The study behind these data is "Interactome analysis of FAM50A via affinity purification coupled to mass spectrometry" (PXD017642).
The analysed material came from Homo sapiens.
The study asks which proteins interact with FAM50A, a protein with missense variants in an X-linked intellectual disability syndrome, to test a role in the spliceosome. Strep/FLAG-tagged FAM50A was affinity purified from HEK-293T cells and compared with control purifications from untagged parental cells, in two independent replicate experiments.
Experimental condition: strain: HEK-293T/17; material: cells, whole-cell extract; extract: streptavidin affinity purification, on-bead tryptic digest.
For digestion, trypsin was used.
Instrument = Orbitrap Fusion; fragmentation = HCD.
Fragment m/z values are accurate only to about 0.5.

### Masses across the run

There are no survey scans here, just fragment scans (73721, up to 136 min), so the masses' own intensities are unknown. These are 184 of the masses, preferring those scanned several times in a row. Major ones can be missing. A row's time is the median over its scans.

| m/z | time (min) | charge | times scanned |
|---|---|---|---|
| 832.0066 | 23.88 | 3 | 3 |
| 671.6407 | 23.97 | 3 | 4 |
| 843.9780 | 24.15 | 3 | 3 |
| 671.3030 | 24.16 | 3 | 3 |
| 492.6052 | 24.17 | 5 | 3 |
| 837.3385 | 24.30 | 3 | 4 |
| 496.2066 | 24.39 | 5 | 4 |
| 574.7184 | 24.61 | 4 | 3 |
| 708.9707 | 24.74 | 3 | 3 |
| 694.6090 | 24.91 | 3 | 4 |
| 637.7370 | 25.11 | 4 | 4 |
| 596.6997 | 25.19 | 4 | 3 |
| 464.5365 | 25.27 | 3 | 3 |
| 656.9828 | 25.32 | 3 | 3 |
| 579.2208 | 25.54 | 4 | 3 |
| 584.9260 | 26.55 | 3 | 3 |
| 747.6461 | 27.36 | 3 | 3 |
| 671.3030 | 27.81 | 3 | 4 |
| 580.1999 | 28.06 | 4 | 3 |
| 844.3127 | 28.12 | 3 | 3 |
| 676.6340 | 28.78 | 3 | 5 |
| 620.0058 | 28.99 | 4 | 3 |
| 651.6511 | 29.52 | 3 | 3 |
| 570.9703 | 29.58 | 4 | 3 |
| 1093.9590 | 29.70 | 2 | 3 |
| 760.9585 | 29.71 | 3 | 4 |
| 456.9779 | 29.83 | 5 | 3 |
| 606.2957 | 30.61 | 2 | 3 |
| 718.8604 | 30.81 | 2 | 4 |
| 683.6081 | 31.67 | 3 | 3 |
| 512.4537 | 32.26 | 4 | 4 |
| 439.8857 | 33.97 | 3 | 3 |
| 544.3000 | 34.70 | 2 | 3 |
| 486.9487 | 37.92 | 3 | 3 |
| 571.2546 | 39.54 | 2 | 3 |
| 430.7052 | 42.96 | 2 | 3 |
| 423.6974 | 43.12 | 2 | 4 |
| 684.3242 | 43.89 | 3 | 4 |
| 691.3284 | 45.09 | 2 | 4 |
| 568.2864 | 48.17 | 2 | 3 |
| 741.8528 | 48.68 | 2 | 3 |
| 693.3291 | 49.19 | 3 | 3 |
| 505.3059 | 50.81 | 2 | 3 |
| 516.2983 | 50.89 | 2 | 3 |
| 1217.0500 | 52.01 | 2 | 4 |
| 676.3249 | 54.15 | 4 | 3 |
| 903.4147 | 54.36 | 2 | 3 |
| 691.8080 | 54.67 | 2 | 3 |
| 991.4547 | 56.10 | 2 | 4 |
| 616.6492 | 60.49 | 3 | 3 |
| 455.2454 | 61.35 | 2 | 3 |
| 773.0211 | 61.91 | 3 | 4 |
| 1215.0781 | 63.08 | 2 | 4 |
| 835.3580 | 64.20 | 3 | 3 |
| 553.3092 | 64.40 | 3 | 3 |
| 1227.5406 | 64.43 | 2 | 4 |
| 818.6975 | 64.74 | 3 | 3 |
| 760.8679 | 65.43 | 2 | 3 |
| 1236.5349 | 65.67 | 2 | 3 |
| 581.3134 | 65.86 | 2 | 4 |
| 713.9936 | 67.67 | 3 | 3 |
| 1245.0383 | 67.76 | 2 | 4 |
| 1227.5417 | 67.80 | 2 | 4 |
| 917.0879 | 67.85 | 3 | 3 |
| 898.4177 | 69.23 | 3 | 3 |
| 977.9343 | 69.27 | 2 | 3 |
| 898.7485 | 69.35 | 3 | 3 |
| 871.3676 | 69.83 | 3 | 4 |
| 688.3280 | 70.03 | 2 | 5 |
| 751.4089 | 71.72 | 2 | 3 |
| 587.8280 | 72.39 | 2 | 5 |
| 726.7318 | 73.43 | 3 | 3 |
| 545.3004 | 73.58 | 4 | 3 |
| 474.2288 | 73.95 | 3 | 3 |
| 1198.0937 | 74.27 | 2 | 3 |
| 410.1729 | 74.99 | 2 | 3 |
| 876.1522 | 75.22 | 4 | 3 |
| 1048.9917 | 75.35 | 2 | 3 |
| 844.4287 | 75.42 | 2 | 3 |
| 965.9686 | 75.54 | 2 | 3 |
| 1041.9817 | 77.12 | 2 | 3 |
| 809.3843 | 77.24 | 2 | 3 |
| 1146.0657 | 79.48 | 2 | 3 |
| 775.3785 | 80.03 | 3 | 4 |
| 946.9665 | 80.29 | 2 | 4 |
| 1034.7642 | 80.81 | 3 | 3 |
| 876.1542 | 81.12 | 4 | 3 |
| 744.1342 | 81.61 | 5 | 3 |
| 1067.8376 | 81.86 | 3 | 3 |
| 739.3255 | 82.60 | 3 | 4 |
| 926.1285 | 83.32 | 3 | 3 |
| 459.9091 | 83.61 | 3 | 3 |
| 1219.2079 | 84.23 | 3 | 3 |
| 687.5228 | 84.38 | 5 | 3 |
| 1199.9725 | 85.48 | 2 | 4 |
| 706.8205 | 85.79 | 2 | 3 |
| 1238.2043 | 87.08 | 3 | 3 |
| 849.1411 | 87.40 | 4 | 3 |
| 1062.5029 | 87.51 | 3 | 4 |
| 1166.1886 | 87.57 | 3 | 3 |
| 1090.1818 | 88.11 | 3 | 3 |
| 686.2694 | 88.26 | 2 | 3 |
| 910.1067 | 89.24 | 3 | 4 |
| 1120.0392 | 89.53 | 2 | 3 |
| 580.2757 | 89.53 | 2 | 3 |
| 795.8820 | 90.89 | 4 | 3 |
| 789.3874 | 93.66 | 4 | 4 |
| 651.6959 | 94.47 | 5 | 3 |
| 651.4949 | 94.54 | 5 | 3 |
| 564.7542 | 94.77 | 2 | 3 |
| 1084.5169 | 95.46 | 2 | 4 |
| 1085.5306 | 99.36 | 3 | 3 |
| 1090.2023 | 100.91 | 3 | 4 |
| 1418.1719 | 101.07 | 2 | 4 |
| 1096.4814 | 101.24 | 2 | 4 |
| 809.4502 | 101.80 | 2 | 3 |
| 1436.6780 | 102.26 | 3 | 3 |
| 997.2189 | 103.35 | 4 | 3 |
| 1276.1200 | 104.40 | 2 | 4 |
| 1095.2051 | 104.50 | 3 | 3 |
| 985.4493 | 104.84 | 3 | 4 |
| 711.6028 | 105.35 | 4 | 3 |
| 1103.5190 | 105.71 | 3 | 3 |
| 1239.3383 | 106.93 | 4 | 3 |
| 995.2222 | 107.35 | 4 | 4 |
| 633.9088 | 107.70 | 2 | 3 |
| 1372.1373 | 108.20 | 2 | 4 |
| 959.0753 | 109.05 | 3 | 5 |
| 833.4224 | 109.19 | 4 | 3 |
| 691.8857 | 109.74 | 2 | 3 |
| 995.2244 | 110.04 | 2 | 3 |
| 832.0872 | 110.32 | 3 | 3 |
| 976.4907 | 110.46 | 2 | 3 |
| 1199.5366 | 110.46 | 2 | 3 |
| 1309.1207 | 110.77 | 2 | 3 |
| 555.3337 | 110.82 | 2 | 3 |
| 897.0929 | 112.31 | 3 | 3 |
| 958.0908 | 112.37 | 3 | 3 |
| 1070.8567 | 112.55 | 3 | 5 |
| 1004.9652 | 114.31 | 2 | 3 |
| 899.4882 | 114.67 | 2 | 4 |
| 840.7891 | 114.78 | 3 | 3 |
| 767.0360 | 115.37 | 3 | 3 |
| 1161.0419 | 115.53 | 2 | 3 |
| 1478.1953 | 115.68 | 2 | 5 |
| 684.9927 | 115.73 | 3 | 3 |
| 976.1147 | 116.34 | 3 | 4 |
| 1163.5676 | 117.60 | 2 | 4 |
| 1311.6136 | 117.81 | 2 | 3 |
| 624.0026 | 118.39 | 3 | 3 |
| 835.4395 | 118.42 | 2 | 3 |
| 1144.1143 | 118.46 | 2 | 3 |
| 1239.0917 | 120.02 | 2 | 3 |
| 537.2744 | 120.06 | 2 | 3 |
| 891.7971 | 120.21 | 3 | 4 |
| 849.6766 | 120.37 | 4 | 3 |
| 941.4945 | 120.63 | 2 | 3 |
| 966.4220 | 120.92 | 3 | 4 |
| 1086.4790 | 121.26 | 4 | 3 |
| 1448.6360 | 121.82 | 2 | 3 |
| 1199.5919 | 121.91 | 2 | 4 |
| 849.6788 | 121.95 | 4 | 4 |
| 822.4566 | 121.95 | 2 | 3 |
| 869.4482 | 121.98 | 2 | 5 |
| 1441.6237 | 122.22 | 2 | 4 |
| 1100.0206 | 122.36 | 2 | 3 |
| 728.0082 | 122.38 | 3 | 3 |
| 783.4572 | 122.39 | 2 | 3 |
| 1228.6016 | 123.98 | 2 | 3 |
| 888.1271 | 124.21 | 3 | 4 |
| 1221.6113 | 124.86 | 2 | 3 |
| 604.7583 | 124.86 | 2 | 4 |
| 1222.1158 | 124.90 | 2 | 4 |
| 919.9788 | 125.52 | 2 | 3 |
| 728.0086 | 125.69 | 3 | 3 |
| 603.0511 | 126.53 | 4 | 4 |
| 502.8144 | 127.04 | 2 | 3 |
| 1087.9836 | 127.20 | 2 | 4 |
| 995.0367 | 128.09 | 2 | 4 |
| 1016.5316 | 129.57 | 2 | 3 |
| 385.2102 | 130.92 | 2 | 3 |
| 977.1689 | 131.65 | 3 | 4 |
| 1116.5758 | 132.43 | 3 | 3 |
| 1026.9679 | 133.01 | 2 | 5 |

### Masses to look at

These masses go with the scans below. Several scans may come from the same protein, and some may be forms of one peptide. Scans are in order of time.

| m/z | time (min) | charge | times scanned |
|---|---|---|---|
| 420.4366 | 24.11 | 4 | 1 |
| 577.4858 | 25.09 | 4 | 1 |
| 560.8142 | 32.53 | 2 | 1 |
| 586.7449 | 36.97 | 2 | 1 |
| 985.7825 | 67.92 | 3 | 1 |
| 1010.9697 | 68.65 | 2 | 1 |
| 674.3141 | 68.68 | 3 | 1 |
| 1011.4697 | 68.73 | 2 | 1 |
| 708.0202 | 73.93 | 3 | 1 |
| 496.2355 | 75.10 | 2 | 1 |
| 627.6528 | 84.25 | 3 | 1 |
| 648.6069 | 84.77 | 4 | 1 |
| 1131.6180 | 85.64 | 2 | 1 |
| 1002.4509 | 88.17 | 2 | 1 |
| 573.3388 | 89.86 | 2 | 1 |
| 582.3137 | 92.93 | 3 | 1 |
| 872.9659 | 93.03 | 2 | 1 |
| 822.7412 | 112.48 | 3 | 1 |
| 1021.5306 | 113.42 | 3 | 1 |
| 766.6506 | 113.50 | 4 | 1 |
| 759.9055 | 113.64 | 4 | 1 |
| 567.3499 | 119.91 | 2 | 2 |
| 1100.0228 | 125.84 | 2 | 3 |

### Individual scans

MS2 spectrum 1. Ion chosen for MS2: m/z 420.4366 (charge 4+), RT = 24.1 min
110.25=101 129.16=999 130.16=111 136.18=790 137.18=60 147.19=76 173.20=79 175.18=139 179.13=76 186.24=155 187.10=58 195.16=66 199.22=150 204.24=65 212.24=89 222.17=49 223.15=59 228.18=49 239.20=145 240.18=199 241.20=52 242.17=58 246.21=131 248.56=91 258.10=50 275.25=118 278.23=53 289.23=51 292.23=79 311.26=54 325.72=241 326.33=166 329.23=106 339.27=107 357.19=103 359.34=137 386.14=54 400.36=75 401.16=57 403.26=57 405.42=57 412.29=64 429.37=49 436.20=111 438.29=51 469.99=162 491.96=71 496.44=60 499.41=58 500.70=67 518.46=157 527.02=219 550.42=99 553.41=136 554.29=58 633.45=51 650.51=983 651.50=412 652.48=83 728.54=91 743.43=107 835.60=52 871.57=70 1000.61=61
Ranked matches:
* EQCCYNCGKPGHLAR, highly likely, 90%
From: CCHC-type zinc finger nucleic acid binding protein (CNBP, P62633)
Fragment matches: 650.51: y6, 136.18: imm. Y, 651.50: y6 M+1, 325.72: y6²⁺, 527.02: y10²⁺, 240.18: b2-H2O, 469.99: y9²⁺, 175.18: y1, 359.34: y3, 553.41: y5, 246.21: y2, 436.20: a4, 110.25: imm. H, 496.44: y4, 554.29: y5 M+1, 835.60: y8, 633.45: y6-NH3, 258.10: b2, 228.18: y2-H2O

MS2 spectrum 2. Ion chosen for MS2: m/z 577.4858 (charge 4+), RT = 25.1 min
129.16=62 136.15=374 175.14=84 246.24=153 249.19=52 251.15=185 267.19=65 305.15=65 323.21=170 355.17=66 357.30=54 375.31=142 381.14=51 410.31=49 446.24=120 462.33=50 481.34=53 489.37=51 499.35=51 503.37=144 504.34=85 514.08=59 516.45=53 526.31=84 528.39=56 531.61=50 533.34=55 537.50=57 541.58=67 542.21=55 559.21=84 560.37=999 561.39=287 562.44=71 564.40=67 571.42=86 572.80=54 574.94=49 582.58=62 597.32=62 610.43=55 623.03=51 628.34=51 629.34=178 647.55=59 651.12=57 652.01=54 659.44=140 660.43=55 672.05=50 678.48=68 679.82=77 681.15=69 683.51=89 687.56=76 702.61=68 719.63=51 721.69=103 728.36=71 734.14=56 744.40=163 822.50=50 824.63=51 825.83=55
Ranked matches: unassigned

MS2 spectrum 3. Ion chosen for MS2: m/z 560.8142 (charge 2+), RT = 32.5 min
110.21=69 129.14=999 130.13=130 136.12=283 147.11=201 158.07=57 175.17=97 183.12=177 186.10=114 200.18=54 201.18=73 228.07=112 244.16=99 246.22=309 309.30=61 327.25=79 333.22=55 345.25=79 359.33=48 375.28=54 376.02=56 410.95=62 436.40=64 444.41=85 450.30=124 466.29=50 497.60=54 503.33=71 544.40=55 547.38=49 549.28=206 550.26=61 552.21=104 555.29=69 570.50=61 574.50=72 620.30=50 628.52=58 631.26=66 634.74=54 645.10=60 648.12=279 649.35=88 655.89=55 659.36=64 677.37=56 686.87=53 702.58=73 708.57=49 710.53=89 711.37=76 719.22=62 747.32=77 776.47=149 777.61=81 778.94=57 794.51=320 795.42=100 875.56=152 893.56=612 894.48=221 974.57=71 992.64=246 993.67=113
Ranked matches:
* KVVGCSCVVVK, highly likely, 90%
From: Small ribosomal subunit protein eS12 (RPS12, P25398)
Fragment matches: 129.14: y1-H2O, 893.56: y9, 794.51: y8, 246.22: y2, 992.64: y10, 894.48: y9 M+1, 147.11: y1, 875.56: b9, 776.47: b8, 993.67: y10 M+1, 552.21: precursor-H2O²⁺, 795.42: y8 M+1, 444.41: y4, 777.61: b8 M+1, 345.25: y3, 574.50: b6, 659.36: b7-H2O, 309.30: b3-H2O, 677.37: b7, 200.18: a2, 547.38: y5

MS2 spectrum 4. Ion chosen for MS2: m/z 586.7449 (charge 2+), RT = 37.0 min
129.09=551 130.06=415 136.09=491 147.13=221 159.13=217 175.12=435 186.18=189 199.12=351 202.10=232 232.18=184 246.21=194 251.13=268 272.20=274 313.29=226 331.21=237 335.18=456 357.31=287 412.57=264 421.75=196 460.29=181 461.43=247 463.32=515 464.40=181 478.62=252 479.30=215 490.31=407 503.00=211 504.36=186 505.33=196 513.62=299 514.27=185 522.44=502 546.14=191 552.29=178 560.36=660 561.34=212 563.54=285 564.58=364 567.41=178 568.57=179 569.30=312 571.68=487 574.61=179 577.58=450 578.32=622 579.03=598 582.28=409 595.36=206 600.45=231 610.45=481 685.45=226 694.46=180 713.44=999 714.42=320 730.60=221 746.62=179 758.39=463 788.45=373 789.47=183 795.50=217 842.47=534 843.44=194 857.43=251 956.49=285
Ranked matches:
* [+42.0106]-SSNECFKCGR, highly likely, 90%
From: CCHC-type zinc finger nucleic acid binding protein (CNBP, P62633)
Fragment matches: 713.44: y6, 842.47: y7, 463.32: y4, 522.44: y9²⁺, 610.45: y5, 335.18: y3, 577.58: precursor-H2O²⁺, 175.12: y1, 199.12: b2-H2O, 714.42: y6 M+1, 357.31: y6²⁺, 956.49: y8, 331.21: b3, 421.75: y7²⁺, 843.44: y7 M+1, 546.14: b5-NH3, 232.18: y2, 460.29: b4, 464.40: y4 M+1

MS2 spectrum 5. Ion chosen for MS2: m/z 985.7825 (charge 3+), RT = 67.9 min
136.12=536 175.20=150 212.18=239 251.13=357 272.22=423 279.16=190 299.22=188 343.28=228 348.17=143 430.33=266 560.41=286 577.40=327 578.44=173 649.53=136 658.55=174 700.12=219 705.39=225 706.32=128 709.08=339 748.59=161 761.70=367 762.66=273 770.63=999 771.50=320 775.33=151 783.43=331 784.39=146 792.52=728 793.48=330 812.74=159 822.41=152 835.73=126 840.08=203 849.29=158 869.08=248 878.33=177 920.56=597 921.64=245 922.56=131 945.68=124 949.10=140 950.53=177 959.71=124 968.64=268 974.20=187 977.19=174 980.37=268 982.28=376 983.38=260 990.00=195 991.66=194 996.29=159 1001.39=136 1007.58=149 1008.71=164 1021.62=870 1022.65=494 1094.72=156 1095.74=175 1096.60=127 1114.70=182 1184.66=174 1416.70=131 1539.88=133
Ranked matches:
* GGYDGYR[Methyl]PSFSNTPNSGYTQSQFSAPR, more likely than not, 70%
* GGYD[Methyl]GYRPSFSNTPNSGYTQSQFSAPR, less likely, 10%
* anything else, less likely, 20%
Too few site-determining ions to place the modification firmly.
From: Caprin-1 (CAPRIN1, Q14444), if the peptide is right
Fragment matches (first sequence): 770.63: y14²⁺, 1021.62: y9, 792.52: y7, 920.56: y8, 136.12: imm. Y, 1022.65: y9 M+1, 272.22: y2, 709.08: b13²⁺, 783.43: b7, 793.48: y7 M+1, 577.40: y5, 560.41: y5-NH3, 430.33: y4, 869.08: y16-H2O²⁺, 343.28: y3, 705.39: y6, 700.12: b13-H2O²⁺, 1114.70: b10, 950.53: b9-NH3, 878.33: y16²⁺, 658.55: b12²⁺, 1184.66: y10, 748.59: b14-H2O²⁺, 175.20: y1, 784.39: b7 M+1, 1539.88: y14, 1416.70: b13, 706.32: y6 M+1

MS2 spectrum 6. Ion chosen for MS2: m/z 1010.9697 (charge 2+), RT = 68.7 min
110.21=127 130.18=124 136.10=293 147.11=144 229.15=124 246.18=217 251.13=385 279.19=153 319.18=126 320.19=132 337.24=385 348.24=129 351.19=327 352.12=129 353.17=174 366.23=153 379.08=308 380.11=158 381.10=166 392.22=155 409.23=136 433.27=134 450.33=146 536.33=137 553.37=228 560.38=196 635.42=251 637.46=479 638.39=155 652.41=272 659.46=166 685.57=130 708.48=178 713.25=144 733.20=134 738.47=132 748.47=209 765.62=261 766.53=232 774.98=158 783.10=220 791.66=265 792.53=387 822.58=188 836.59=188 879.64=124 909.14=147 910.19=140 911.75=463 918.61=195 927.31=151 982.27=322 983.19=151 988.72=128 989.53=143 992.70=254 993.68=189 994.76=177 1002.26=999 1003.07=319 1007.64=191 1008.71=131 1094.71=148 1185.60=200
Ranked matches:
* QAHLCVLASNCDEPMYVK, highly likely, 90%
From: Small ribosomal subunit protein eS12 (RPS12, P25398)
Fragment matches: 1002.26: precursor-H2O²⁺, 637.46: y5, 911.75: y16²⁺, 337.24: b3, 136.10: imm. Y, 652.41: b6, 765.62: b7, 635.42: b6-NH3, 766.53: y6, 553.37: b5, 246.18: y2, 748.47: b7-NH3 or y6-H2O, 1185.60: y10, 836.59: b8, 638.39: y5 M+1, 450.33: b4, 147.11: y1, 536.33: b5-NH3, 409.23: y3, 433.27: b4-NH3, 320.19: b3-NH3, 685.57: y12²⁺, 110.21: imm. H, 319.18: b3-H2O, 130.18: y1-NH3

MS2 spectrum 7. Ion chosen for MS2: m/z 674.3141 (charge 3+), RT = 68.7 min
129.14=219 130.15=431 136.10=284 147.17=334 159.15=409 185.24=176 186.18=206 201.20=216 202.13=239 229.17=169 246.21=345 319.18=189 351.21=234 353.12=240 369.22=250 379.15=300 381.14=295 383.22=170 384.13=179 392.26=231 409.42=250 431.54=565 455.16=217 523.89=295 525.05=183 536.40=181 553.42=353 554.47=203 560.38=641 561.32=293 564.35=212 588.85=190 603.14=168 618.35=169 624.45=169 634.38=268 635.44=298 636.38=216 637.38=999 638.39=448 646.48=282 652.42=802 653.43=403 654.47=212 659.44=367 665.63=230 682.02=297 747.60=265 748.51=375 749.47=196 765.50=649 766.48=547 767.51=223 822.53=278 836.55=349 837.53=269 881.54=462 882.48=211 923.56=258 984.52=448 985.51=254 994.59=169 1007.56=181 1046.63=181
Same neutral mass as scan 6, in a different charge state and at about the same time. Recurring here: scan 6's b6, b7, b8, y1, y2, y3, y5 and y6.
Ranked matches:
* QAHLCVLASNCDEPMYVK, highly likely, 90%
From: Small ribosomal subunit protein eS12 (RPS12, P25398)
Fragment matches: 637.38: y5, 652.42: b6, 765.50: b7, 766.48: y6, 881.54: y7, 638.39: y5 M+1, 984.52: y8, 130.15: y1-NH3, 653.43: b6 M+1, 748.51: b7-NH3 or y6-H2O, 553.42: b5, 836.55: b8, 246.21: y2, 147.17: y1, 136.10: imm. Y, 634.38: b6-H2O, 923.56: b9, 985.51: y8 M+1, 409.42: y3, 392.26: y3-NH3, 767.51: y6 M+1, 129.14: y1-H2O, 882.48: y7 M+1, 319.18: b3-H2O or y5²⁺, 624.45: a6

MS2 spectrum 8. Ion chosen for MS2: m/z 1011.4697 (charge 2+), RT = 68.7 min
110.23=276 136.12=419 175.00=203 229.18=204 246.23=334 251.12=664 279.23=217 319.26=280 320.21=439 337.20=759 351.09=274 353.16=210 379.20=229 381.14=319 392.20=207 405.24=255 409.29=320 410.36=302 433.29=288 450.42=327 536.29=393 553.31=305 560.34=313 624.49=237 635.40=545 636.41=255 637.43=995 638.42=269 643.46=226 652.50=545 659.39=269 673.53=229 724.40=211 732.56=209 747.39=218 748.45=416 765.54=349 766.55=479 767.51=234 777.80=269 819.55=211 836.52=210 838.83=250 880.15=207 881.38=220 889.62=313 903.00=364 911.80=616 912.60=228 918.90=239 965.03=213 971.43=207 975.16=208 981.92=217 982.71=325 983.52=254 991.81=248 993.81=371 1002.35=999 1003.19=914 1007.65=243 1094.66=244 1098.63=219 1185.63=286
Ranked matches:
* QAHLCVLASNCDEPMYVK picked at isotope +1, highly likely, 90%
From: Small ribosomal subunit protein eS12 (RPS12, P25398)
Fragment matches: 1002.35: precursor-H2O²⁺, 637.43: y5, 337.20: b3, 911.80: y16²⁺, 652.50: b6, 635.40: b6-NH3, 766.55: y6, 320.21: b3-NH3, 136.12: imm. Y, 748.45: b7-NH3 or y6-H2O, 536.29: b5-NH3, 765.54: b7, 246.23: y2, 450.42: b4, 409.29: y3, 553.31: b5, 433.29: b4-NH3, 1185.63: y10, 319.26: b3-H2O, 110.23: imm. H, 638.42: y5 M+1, 636.41: b6-NH3 M+1, 624.49: a6, 767.51: y6 M+1, 881.38: y7, 1098.63: y9, 747.39: b7-H2O, 819.55: b8-NH3, 836.52: b8, 229.18: y2-NH3

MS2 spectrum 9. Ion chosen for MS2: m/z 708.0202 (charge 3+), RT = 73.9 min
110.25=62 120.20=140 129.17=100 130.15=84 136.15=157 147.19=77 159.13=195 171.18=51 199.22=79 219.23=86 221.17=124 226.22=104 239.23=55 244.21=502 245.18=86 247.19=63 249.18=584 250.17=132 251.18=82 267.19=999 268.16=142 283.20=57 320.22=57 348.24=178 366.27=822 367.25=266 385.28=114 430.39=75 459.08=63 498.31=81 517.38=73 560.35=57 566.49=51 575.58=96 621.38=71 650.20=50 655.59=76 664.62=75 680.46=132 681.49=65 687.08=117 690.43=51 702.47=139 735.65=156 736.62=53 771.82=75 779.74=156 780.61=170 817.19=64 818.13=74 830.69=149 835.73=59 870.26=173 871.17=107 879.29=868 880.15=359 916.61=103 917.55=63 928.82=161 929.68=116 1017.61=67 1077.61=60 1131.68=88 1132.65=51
Ranked matches:
* EHVPTWLQNTHVYSWPK, almost certain, 99%
From: E3 ubiquitin ligase TRAF3IP2 (TRAF3IP2, O43734)
Fragment matches: 267.19: b2, 879.29: y14²⁺, 366.27: b3, 249.18: b2-H2O, 244.21: y2, 367.25: b3 M+1, 159.13: imm. W, 348.24: b3-H2O, 870.26: y14-H2O²⁺, 928.82: y15²⁺, 136.15: imm. Y, 830.69: y13²⁺, 702.47: precursor-H2O³⁺, 680.46: y5, 687.08: y11²⁺, 226.22: y2-H2O, 916.61: y7, 129.17: y1-H2O, 1131.68: y9, 147.19: y1, 430.39: y3, 517.38: y4, 1017.61: y8, 681.49: y5 M+1, 917.55: y7 M+1, 110.25: imm. H, 239.23: a2, 566.49: y9²⁺, 1132.65: y9 M+1

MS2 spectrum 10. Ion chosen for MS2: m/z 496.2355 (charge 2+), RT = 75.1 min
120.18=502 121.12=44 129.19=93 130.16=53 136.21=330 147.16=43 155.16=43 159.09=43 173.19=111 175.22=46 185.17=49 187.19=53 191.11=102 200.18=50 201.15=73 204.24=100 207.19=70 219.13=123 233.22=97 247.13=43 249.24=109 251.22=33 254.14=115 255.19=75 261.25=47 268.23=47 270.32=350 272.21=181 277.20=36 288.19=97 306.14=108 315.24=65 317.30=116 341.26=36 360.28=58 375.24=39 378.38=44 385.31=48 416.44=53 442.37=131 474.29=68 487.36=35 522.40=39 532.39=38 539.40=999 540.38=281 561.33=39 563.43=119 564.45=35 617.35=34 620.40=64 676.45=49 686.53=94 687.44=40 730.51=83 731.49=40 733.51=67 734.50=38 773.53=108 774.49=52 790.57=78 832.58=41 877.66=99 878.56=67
Ranked matches:
* DCSFPGLPR, highly likely, 90%
From: E3 ubiquitin ligase TRAF3IP2 (TRAF3IP2, O43734)
Fragment matches: 539.40: y5, 120.18: imm. F, 270.32: y5²⁺, 540.38: y5 M+1, 272.21: y2, 442.37: y4, 219.13: b2, 254.14: y2-H2O, 773.53: y7, 306.14: b3, 191.11: a2, 288.19: b3-H2O, 686.53: y6, 201.15: b2-H2O, 774.49: y7 M+1, 385.31: y3, 175.22: y1, 687.44: y6 M+1, 522.40: y5-NH3

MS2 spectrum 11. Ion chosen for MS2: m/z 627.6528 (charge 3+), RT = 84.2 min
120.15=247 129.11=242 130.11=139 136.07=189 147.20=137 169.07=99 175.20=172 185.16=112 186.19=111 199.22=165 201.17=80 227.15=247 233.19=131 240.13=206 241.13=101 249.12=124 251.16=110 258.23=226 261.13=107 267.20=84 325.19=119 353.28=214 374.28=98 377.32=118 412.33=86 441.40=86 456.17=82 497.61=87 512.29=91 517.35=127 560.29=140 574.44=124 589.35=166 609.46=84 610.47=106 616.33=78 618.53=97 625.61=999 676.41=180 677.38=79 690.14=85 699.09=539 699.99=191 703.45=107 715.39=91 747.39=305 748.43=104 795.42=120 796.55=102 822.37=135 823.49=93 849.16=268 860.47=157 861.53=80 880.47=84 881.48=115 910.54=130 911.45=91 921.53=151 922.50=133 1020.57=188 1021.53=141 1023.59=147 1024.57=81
Ranked matches:
* EQIIFPEIDYDKVDR picked at isotope +1, highly likely, 90%
* ISGLDYVDSALLMGRDR, less likely, 5%
More than one sequence is compatible with the scan.
Fragment matches (first sequence): 625.61: y10²⁺, 699.09: y11²⁺, 120.15: imm. F, 258.23: b2, 353.28: b3-H2O, 240.13: b2-H2O, 136.07: imm. Y, 175.20: y1, 1023.59: y8, 910.54: y7, 517.35: y4, 795.42: y6, 512.29: y8²⁺, 911.45: y7 M+1, 1024.57: y8 M+1

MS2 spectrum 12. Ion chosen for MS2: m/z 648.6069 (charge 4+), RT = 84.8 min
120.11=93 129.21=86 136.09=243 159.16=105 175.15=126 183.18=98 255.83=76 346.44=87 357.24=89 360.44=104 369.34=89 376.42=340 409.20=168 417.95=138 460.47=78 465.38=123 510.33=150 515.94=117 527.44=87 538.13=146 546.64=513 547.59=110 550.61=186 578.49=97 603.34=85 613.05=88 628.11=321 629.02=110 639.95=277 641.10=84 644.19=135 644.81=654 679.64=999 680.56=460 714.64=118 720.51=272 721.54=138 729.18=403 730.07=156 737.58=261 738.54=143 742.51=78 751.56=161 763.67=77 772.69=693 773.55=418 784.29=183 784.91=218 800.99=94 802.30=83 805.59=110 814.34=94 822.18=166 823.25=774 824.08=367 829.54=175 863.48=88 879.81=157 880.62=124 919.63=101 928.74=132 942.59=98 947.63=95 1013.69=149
Ranked matches:
* QLERPLPLTSVCYPQDLPRPLR, highly likely, 90%
From: E3 ubiquitin ligase TRAF3IP2 (TRAF3IP2, O43734)
Fragment matches: 679.64: y11²⁺, 823.25: y14²⁺, 772.69: y13²⁺, 546.64: y9²⁺, 729.18: y12²⁺, 376.42: y6²⁺, 628.11: y10²⁺, 737.58: b6, 136.09: imm. Y, 784.29: y20³⁺, 751.56: y6, 879.81: y15²⁺, 510.33: b4-NH3, 738.54: b6 M+1, 417.95: b7²⁺, 644.19: precursor-H2O⁴⁺, 175.15: y1, 947.63: b8, 369.34: b6²⁺, 863.48: b15²⁺, 527.44: b4, 763.67: y13-H2O²⁺

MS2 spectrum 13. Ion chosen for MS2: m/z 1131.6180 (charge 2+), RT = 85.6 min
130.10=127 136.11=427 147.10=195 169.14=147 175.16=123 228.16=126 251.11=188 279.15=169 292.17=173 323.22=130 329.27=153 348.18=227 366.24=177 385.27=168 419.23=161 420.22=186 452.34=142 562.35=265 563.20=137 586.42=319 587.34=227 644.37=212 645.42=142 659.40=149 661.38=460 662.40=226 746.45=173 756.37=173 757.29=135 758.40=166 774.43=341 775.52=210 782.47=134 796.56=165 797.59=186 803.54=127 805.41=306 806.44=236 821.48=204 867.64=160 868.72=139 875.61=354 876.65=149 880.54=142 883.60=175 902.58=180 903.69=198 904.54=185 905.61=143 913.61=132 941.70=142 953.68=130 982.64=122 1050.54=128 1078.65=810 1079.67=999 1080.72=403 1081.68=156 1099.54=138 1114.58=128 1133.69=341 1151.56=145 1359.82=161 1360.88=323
Ranked matches:
* AAYQQVIQPALPGQ[Deamidated]PLPGASVR, less likely, 30%
* AAYQQVIQPALPGQPLPGASVR picked at isotope +1, less likely, 20%
* AAYQQ[Deamidated]VIQPALPGQPLPGASVR, less likely, 15%
* AAYQ[Deamidated]QVIQPALPGQPLPGASVR, less likely, 10%
* anything else, less likely, 25%
From: E3 ubiquitin ligase TRAF3IP2 (TRAF3IP2, O43734), if the peptide is right
Fragment matches (first sequence): 1079.67: y11, 661.38: b6, 136.11: imm. Y, 1080.72: y11 M+1, 774.43: b7, 1360.88: y14, 586.42: y6, 562.35: b5, 662.40: b6 M+1, 644.37: b6-NH3, 775.52: b7 M+1, 902.58: b8, 746.45: a7, 796.56: y8, 175.16: y1, 982.64: y10

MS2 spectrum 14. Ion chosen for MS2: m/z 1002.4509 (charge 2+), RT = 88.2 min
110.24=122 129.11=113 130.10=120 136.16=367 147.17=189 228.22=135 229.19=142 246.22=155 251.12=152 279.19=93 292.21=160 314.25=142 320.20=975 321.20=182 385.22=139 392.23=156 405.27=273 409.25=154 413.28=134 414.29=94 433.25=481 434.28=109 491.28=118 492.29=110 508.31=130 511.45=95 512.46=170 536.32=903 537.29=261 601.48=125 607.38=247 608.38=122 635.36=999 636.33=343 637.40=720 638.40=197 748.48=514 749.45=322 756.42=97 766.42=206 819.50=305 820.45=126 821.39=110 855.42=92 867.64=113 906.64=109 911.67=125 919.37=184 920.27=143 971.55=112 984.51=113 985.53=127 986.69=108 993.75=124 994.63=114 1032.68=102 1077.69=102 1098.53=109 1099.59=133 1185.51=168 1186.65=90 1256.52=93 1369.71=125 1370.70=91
Against scan 7, the neutral mass is about 17.03 Da lighter. The peaks in common include scan 7's y1, y2, y3, y5, y6 and y8. Shifted by that mass: that scan's b5 to 536.32, b6 to 635.36, b7 to 748.48, b8 to 819.50, b9 to 906.64.
Ranked matches:
* [-17.0265]-QAHLCVLASNCDEPMYVK, highly likely, 90%
From: Small ribosomal subunit protein eS12 (RPS12, P25398)
Fragment matches: 635.36: b6, 320.20: b3, 536.32: b5, 637.40: y5, 748.48: b7, 433.25: b4, 136.16: imm. Y, 636.33: b6 M+1, 749.45: b7 M+1, 819.50: b8, 405.27: a4, 537.29: b5 M+1, 607.38: a6, 766.42: y6, 638.40: y5 M+1, 147.17: y1, 1185.51: y10, 292.21: a3, 392.23: y3-NH3, 246.22: y2, 409.25: y3, 229.19: y2-NH3, 228.22: y2-H2O, 508.31: a5, 820.45: b8 M+1, 911.67: y16²⁺, 1369.71: y12, 993.75: precursor-H2O²⁺, 110.24: imm. H, 130.10: y1-NH3, 129.11: y1-H2O, 984.51: y8, 434.28: b4 M+1, 906.64: b9, 1098.53: y9, 1256.52: y11, 1370.70: y12 M+1, 1186.65: y10 M+1

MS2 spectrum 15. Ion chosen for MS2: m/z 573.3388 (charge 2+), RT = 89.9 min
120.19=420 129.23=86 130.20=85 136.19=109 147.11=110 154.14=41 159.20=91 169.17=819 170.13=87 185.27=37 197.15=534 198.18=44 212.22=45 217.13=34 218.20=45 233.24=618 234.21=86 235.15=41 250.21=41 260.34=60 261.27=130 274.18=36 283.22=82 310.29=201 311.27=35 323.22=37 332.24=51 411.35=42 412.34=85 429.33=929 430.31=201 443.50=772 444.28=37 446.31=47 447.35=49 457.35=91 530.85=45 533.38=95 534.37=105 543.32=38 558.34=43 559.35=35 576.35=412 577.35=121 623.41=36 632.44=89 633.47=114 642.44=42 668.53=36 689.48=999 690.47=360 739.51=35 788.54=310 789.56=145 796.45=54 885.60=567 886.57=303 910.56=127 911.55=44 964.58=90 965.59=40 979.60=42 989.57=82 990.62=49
Ranked matches:
* FIPVLFPNAK, almost certain, 99%
From: E3 ubiquitin ligase TRAF3IP2 (TRAF3IP2, O43734)
Fragment matches: 689.48: y6, 429.33: y4, 443.50: y8²⁺, 233.24: a2, 885.60: y8, 576.35: y5, 690.47: y6 M+1, 788.54: y7, 886.57: y8 M+1, 430.31: y4 M+1, 789.56: y7 M+1, 261.27: b2, 910.56: b8-H2O, 577.35: y5 M+1, 147.11: y1, 457.35: b4, 129.23: y1-H2O, 412.34: y4-NH3, 796.45: b7-H2O, 332.24: y3, 218.20: y2, 558.34: y5-H2O, 411.35: y4-H2O

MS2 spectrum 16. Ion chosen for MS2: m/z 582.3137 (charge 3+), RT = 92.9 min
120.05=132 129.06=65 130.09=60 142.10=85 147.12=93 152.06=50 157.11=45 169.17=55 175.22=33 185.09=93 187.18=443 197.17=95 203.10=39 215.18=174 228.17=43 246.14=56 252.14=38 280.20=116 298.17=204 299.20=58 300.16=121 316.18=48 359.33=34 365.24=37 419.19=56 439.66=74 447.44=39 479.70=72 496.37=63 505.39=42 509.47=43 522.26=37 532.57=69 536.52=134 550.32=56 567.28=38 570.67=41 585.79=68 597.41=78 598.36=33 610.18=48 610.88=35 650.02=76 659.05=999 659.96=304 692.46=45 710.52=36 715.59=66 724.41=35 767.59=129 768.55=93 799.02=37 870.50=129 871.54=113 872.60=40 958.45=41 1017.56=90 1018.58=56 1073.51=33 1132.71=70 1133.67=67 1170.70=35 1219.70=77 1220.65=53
Ranked matches:
* LTTLPSDFCGLTHLVK, highly likely, 90%
From: Leucine-rich repeat-containing protein 59 (LRRC59, Q96AG4)
Fragment matches: 659.05: y12²⁺, 187.18: a2, 298.17: b3-H2O, 215.18: b2, 120.05: imm. F, 870.50: y8, 767.59: y7, 197.17: b2-H2O, 147.12: y1, 1017.56: y9, 597.41: y5, 1219.70: y11, 1132.71: y10, 715.59: y13²⁺, 496.37: y4, 246.14: y2, 1018.58: y9 M+1, 1220.65: y11 M+1, 316.18: b3, 692.46: y6-H2O, 228.17: y2-H2O, 710.52: y6, 359.33: y3, 598.36: y5 M+1

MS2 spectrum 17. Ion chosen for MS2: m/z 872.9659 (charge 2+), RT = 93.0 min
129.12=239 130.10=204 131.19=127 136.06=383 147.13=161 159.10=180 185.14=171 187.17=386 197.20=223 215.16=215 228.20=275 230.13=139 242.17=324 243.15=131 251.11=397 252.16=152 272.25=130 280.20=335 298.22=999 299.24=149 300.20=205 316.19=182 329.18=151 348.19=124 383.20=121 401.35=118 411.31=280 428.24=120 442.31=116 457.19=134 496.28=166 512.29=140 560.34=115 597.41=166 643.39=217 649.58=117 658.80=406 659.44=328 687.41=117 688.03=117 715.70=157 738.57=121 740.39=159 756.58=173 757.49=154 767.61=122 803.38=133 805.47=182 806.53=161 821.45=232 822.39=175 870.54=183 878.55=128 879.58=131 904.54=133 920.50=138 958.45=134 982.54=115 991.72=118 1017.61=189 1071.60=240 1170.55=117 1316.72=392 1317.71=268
The same neutral mass as scan 16, in a different charge state and at about the same time. The peaks in common include scan 16's y1, y4, y5, y7, y8, y9, y12²⁺ and y13²⁺.
Ranked matches:
* LTTLPSDFCGLTHLVK, highly likely, 90%
From: Leucine-rich repeat-containing protein 59 (LRRC59, Q96AG4)
Fragment matches: 298.22: b3-H2O, 658.80: y12²⁺, 1316.72: y12, 187.17: a2, 411.31: b4-H2O, 228.20: y2-H2O, 1317.71: y12 M+1, 129.12: y1-H2O, 197.20: b2-H2O, 215.16: b2, 1017.61: y9, 870.54: y8, 316.19: b3, 597.41: y5, 496.28: y4, 147.13: y1, 715.70: y13²⁺, 767.61: y7, 401.35: a4

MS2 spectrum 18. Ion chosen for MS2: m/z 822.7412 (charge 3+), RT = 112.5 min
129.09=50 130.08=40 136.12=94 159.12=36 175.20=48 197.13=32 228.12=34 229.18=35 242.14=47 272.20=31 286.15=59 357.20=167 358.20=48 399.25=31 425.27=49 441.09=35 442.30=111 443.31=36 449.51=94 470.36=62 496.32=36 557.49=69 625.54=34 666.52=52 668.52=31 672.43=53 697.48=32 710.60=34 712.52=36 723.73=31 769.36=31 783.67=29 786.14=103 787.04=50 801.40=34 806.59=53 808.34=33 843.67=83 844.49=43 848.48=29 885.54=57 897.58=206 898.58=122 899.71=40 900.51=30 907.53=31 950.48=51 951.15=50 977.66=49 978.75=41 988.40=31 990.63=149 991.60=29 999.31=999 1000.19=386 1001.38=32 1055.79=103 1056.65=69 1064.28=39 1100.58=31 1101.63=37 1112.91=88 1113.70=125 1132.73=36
Ranked matches:
* AGLDLPTIDTGYDSQPQDVLGIR and a sodium ion in place of a proton (+21.982 Da), position not fixed by the fragments, highly likely, 90%
From: E3 ubiquitin ligase TRAF3IP2 (TRAF3IP2, O43734)
Fragment matches: 999.31: y18²⁺, 897.58: y8, 357.20: b4, 898.58: y8 M+1, 442.30: a5, 786.14: y14²⁺, 1055.79: y19²⁺, 136.12: imm. Y, 449.51: y8²⁺, 843.67: y15²⁺, 557.49: y5, 470.36: b5, 672.43: y6, 950.48: y17²⁺, 129.09: b2, 175.20: y1, 358.20: b4 M+1, 242.14: b3, 625.54: y11²⁺, 668.52: b7

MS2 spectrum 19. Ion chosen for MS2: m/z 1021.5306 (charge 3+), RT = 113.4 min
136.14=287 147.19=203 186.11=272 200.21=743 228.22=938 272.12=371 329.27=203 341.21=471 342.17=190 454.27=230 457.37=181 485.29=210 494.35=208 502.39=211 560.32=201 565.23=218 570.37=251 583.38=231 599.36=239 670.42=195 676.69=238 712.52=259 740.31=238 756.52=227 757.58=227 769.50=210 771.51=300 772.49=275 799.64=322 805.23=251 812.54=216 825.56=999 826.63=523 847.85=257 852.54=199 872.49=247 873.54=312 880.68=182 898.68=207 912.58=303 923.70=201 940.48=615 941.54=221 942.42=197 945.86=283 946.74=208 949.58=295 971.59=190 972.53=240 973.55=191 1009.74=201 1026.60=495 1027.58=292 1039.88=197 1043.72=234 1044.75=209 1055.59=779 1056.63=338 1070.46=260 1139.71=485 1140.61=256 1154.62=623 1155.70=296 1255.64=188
Ranked matches:
* NIILEEGKEILVGDVGQTVDDPYATFVK, almost certain, 99%
From: Cofilin-1 (CFL1, P23528)
Fragment matches: 825.56: y7, 228.22: b2, 1055.59: y9, 200.21: a2, 1154.62: y10, 940.48: y8, 826.63: y7 M+1, 1026.60: b9, 1139.71: b10, 341.21: b3, 1056.63: y9 M+1, 1155.70: y10 M+1, 1027.58: b9 M+1, 136.14: imm. Y, 712.52: b6, 1140.61: b10 M+1, 570.37: b10²⁺, 676.69: b12²⁺, 583.38: b5, 454.27: b4, 941.54: y8 M+1, 769.50: b7, 494.35: y4, 147.19: y1, 1255.64: y11

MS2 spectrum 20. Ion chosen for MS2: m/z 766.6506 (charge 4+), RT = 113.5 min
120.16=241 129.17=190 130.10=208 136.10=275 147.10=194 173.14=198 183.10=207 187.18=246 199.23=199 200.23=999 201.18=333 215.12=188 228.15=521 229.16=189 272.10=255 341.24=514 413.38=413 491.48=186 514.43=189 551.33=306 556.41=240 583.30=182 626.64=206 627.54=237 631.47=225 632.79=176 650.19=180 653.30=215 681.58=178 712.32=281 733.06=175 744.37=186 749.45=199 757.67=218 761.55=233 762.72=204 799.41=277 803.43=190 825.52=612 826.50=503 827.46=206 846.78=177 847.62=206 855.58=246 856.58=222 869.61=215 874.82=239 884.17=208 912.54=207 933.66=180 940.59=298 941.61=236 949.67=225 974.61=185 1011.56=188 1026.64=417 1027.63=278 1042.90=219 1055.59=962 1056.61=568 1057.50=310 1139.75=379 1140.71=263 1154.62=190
Ranked matches:
* NIILEEGKEILVGDVGQTVDDPYATFVK picked at isotope +1, about even, 55%
* NIILEEGKEILVGDVGQ[Deamidated]TVDDPYATFVK, less likely, 20%
* anything else, less likely, 25%
From: Cofilin-1 (CFL1, P23528), if the peptide is right
Fragment matches (first sequence): 200.23: a2, 1055.59: y9, 825.52: y7, 1056.61: y9 M+1, 228.15: b2 or y2-H2O, 341.24: b3, 1026.64: b9, 413.38: y7²⁺, 1139.75: b10, 940.59: y8, 1027.63: b9 M+1, 136.10: imm. Y, 1140.71: b10 M+1, 120.16: imm. F, 869.61: a8, 847.62: y16-H2O²⁺, 147.10: y1, 129.17: y1-H2O, 1154.62: y10, 583.30: b5

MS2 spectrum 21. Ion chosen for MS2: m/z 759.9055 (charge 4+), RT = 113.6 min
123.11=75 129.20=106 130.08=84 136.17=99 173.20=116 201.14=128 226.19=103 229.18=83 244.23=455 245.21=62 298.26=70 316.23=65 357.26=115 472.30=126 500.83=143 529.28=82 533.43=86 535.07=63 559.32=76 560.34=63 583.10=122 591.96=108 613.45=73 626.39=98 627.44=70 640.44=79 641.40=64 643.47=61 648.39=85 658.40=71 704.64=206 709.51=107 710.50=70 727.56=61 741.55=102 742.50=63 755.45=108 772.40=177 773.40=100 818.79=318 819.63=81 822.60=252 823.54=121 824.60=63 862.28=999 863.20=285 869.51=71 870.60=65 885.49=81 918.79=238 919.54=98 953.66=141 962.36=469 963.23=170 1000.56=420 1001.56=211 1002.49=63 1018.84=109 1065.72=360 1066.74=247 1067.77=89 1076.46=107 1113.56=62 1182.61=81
Ranked matches:
* DKLDGNELDLSLSDLN[Deamidated]EVPVKELAALPK, more likely than not, 75%
* DKLDGNELDLSLSDLNEVPVKELAALPK picked at isotope +1, less likely, 5%
* anything else, less likely, 20%
Deamidation and a 13C precursor both add about 1 Da.
From: Leucine-rich repeat-containing protein 59 (LRRC59, Q96AG4), if the peptide is right
Fragment matches (first sequence): 862.28: y16²⁺, 962.36: y18²⁺, 244.23: y2, 1000.56: b9, 1065.72: y10, 818.79: y15²⁺, 1066.74: y10 M+1, 1001.56: b9 M+1, 772.40: b7, 500.83: b9²⁺, 953.66: y18-H2O²⁺, 472.30: b4, 583.10: y11²⁺, 357.26: y3 or b3, 129.20: y1-H2O, 226.19: b2-H2O or y2-H2O, 741.55: y7, 773.40: b7 M+1, 626.39: b6-NH3, 533.43: y10²⁺, 529.28: b5, 885.49: b8, 1182.61: b11-H2O, 869.51: y8, 742.50: y7 M+1, 1113.56: b10, 643.47: b6

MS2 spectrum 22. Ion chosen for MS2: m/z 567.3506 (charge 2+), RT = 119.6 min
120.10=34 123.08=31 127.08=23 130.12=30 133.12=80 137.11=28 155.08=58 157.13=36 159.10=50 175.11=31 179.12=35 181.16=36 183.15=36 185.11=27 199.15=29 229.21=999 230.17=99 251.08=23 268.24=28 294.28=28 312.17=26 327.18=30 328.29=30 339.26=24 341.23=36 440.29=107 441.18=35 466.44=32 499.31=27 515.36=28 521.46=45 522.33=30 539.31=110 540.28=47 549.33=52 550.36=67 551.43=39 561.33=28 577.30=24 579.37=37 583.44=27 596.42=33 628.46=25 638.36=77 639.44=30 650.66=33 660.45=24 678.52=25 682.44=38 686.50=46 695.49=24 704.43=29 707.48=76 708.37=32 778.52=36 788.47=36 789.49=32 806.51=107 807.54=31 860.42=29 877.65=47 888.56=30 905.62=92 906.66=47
Ranked matches:
* GPLPTLQVVPL, almost certain, 99%
From: E3 ubiquitin ligase TRAF3IP2 (TRAF3IP2, O43734)
Fragment matches: 229.21: y2, 806.51: b8, 905.62: b9, 707.48: b7, 155.08: b2, 906.66: b9 M+1, 579.37: b6, 788.47: b8-H2O, 778.52: a8, 708.37: b7 M+1, 466.44: b5, 807.54: b8 M+1, 888.56: b9-NH3, 328.29: y3, 268.24: b3, 137.11: b2-H2O, 561.33: b6-H2O, 127.08: a2

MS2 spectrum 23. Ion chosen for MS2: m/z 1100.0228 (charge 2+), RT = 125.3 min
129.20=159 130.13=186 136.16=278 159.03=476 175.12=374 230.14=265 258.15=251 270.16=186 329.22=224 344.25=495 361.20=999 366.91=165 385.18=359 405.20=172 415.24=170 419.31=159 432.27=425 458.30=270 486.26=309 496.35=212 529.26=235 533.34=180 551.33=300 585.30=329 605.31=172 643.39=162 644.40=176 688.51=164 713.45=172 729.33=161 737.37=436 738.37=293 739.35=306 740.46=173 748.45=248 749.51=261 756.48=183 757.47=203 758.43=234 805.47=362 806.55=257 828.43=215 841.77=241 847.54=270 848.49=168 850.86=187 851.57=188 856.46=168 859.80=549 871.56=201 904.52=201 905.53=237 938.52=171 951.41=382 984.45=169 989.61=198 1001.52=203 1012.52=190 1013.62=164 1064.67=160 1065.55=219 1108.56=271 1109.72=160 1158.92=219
Ranked matches:
* KICALDDNVCMAFAGLTADAR picked at isotope +1, about even, 60%
* anything else, about even, 40%
From: Proteasome subunit alpha type-7 (PSMA7, O14818), if the peptide is right
Fragment matches: 361.20: y3, 432.27: y4, 175.12: y1, 529.26: b5, 757.47: y8-NH3, 904.52: y9-NH3, 756.48: y8-H2O, 533.34: y5, 644.40: b6, 415.24: y4-NH3, 856.46: b8-NH3

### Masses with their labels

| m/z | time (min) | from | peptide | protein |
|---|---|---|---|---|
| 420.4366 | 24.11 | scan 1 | EQCCYNCGKPGHLAR | CNBP |
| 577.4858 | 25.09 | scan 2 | unknown | - |
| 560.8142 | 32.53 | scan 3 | KVVGCSCVVVK | RPS12 |
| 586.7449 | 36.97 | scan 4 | [+42.0106]-SSNECFKCGR | CNBP |
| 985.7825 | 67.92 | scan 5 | GGYDGYR[Methyl]PSFSNTPNSGYTQSQFSAPR (uncertain) | CAPRIN1, if the peptide is right |
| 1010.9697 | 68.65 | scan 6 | QAHLCVLASNCDEPMYVK | RPS12 |
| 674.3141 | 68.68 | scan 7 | QAHLCVLASNCDEPMYVK | RPS12 |
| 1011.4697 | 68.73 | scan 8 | QAHLCVLASNCDEPMYVK picked at isotope +1 | RPS12 |
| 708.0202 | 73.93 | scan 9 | EHVPTWLQNTHVYSWPK | TRAF3IP2 |
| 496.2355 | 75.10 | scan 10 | DCSFPGLPR | TRAF3IP2 |
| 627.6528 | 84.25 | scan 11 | EQIIFPEIDYDKVDR picked at isotope +1 | - |
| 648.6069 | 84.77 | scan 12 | QLERPLPLTSVCYPQDLPRPLR | TRAF3IP2 |
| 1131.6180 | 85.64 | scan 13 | AAYQQVIQPALPGQ[Deamidated]PLPGASVR (only a guess) | TRAF3IP2, if the peptide is right |
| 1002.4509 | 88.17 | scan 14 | [-17.0265]-QAHLCVLASNCDEPMYVK | RPS12 |
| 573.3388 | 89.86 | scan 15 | FIPVLFPNAK | TRAF3IP2 |
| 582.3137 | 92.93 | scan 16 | LTTLPSDFCGLTHLVK | LRRC59 |
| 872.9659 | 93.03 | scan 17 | LTTLPSDFCGLTHLVK | LRRC59 |
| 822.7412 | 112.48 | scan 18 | AGLDLPTIDTGYDSQPQDVLGIR, carrying a sodium ion in place of a proton (+21.982 Da) at an undetermined site | TRAF3IP2 |
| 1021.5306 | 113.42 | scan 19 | NIILEEGKEILVGDVGQTVDDPYATFVK | CFL1 |
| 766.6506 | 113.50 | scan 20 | NIILEEGKEILVGDVGQTVDDPYATFVK picked at isotope +1 (uncertain) | CFL1, if the peptide is right |
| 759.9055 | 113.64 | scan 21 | DKLDGNELDLSLSDLN[Deamidated]EVPVKELAALPK (uncertain) | LRRC59, if the peptide is right |
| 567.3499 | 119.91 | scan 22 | GPLPTLQVVPL | TRAF3IP2 |
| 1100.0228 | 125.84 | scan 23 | KICALDDNVCMAFAGLTADAR picked at isotope +1 (uncertain) | PSMA7, if the peptide is right |

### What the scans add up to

- Scans 1 and 4: 2 peptides of CCHC-type zinc finger nucleic acid binding protein (CNBP, P62633). These scans cover residues 2-11 and 95-109 of its 177 residues.
- Scans 3, 6, 7, 8 and 14: 2 peptides of Small ribosomal subunit protein eS12 (RPS12, P25398). These scans cover residues 46-63 and 102-112 of its 132 residues.
- Scans 9, 10, 12, 15, 18 and 22: 6 peptides of E3 ubiquitin ligase TRAF3IP2 (TRAF3IP2, O43734). These scans cover residues 197-241, 340-348, 516-525, 527-543 and 564-574 of its 574 residues. Scan 13 may belong here too.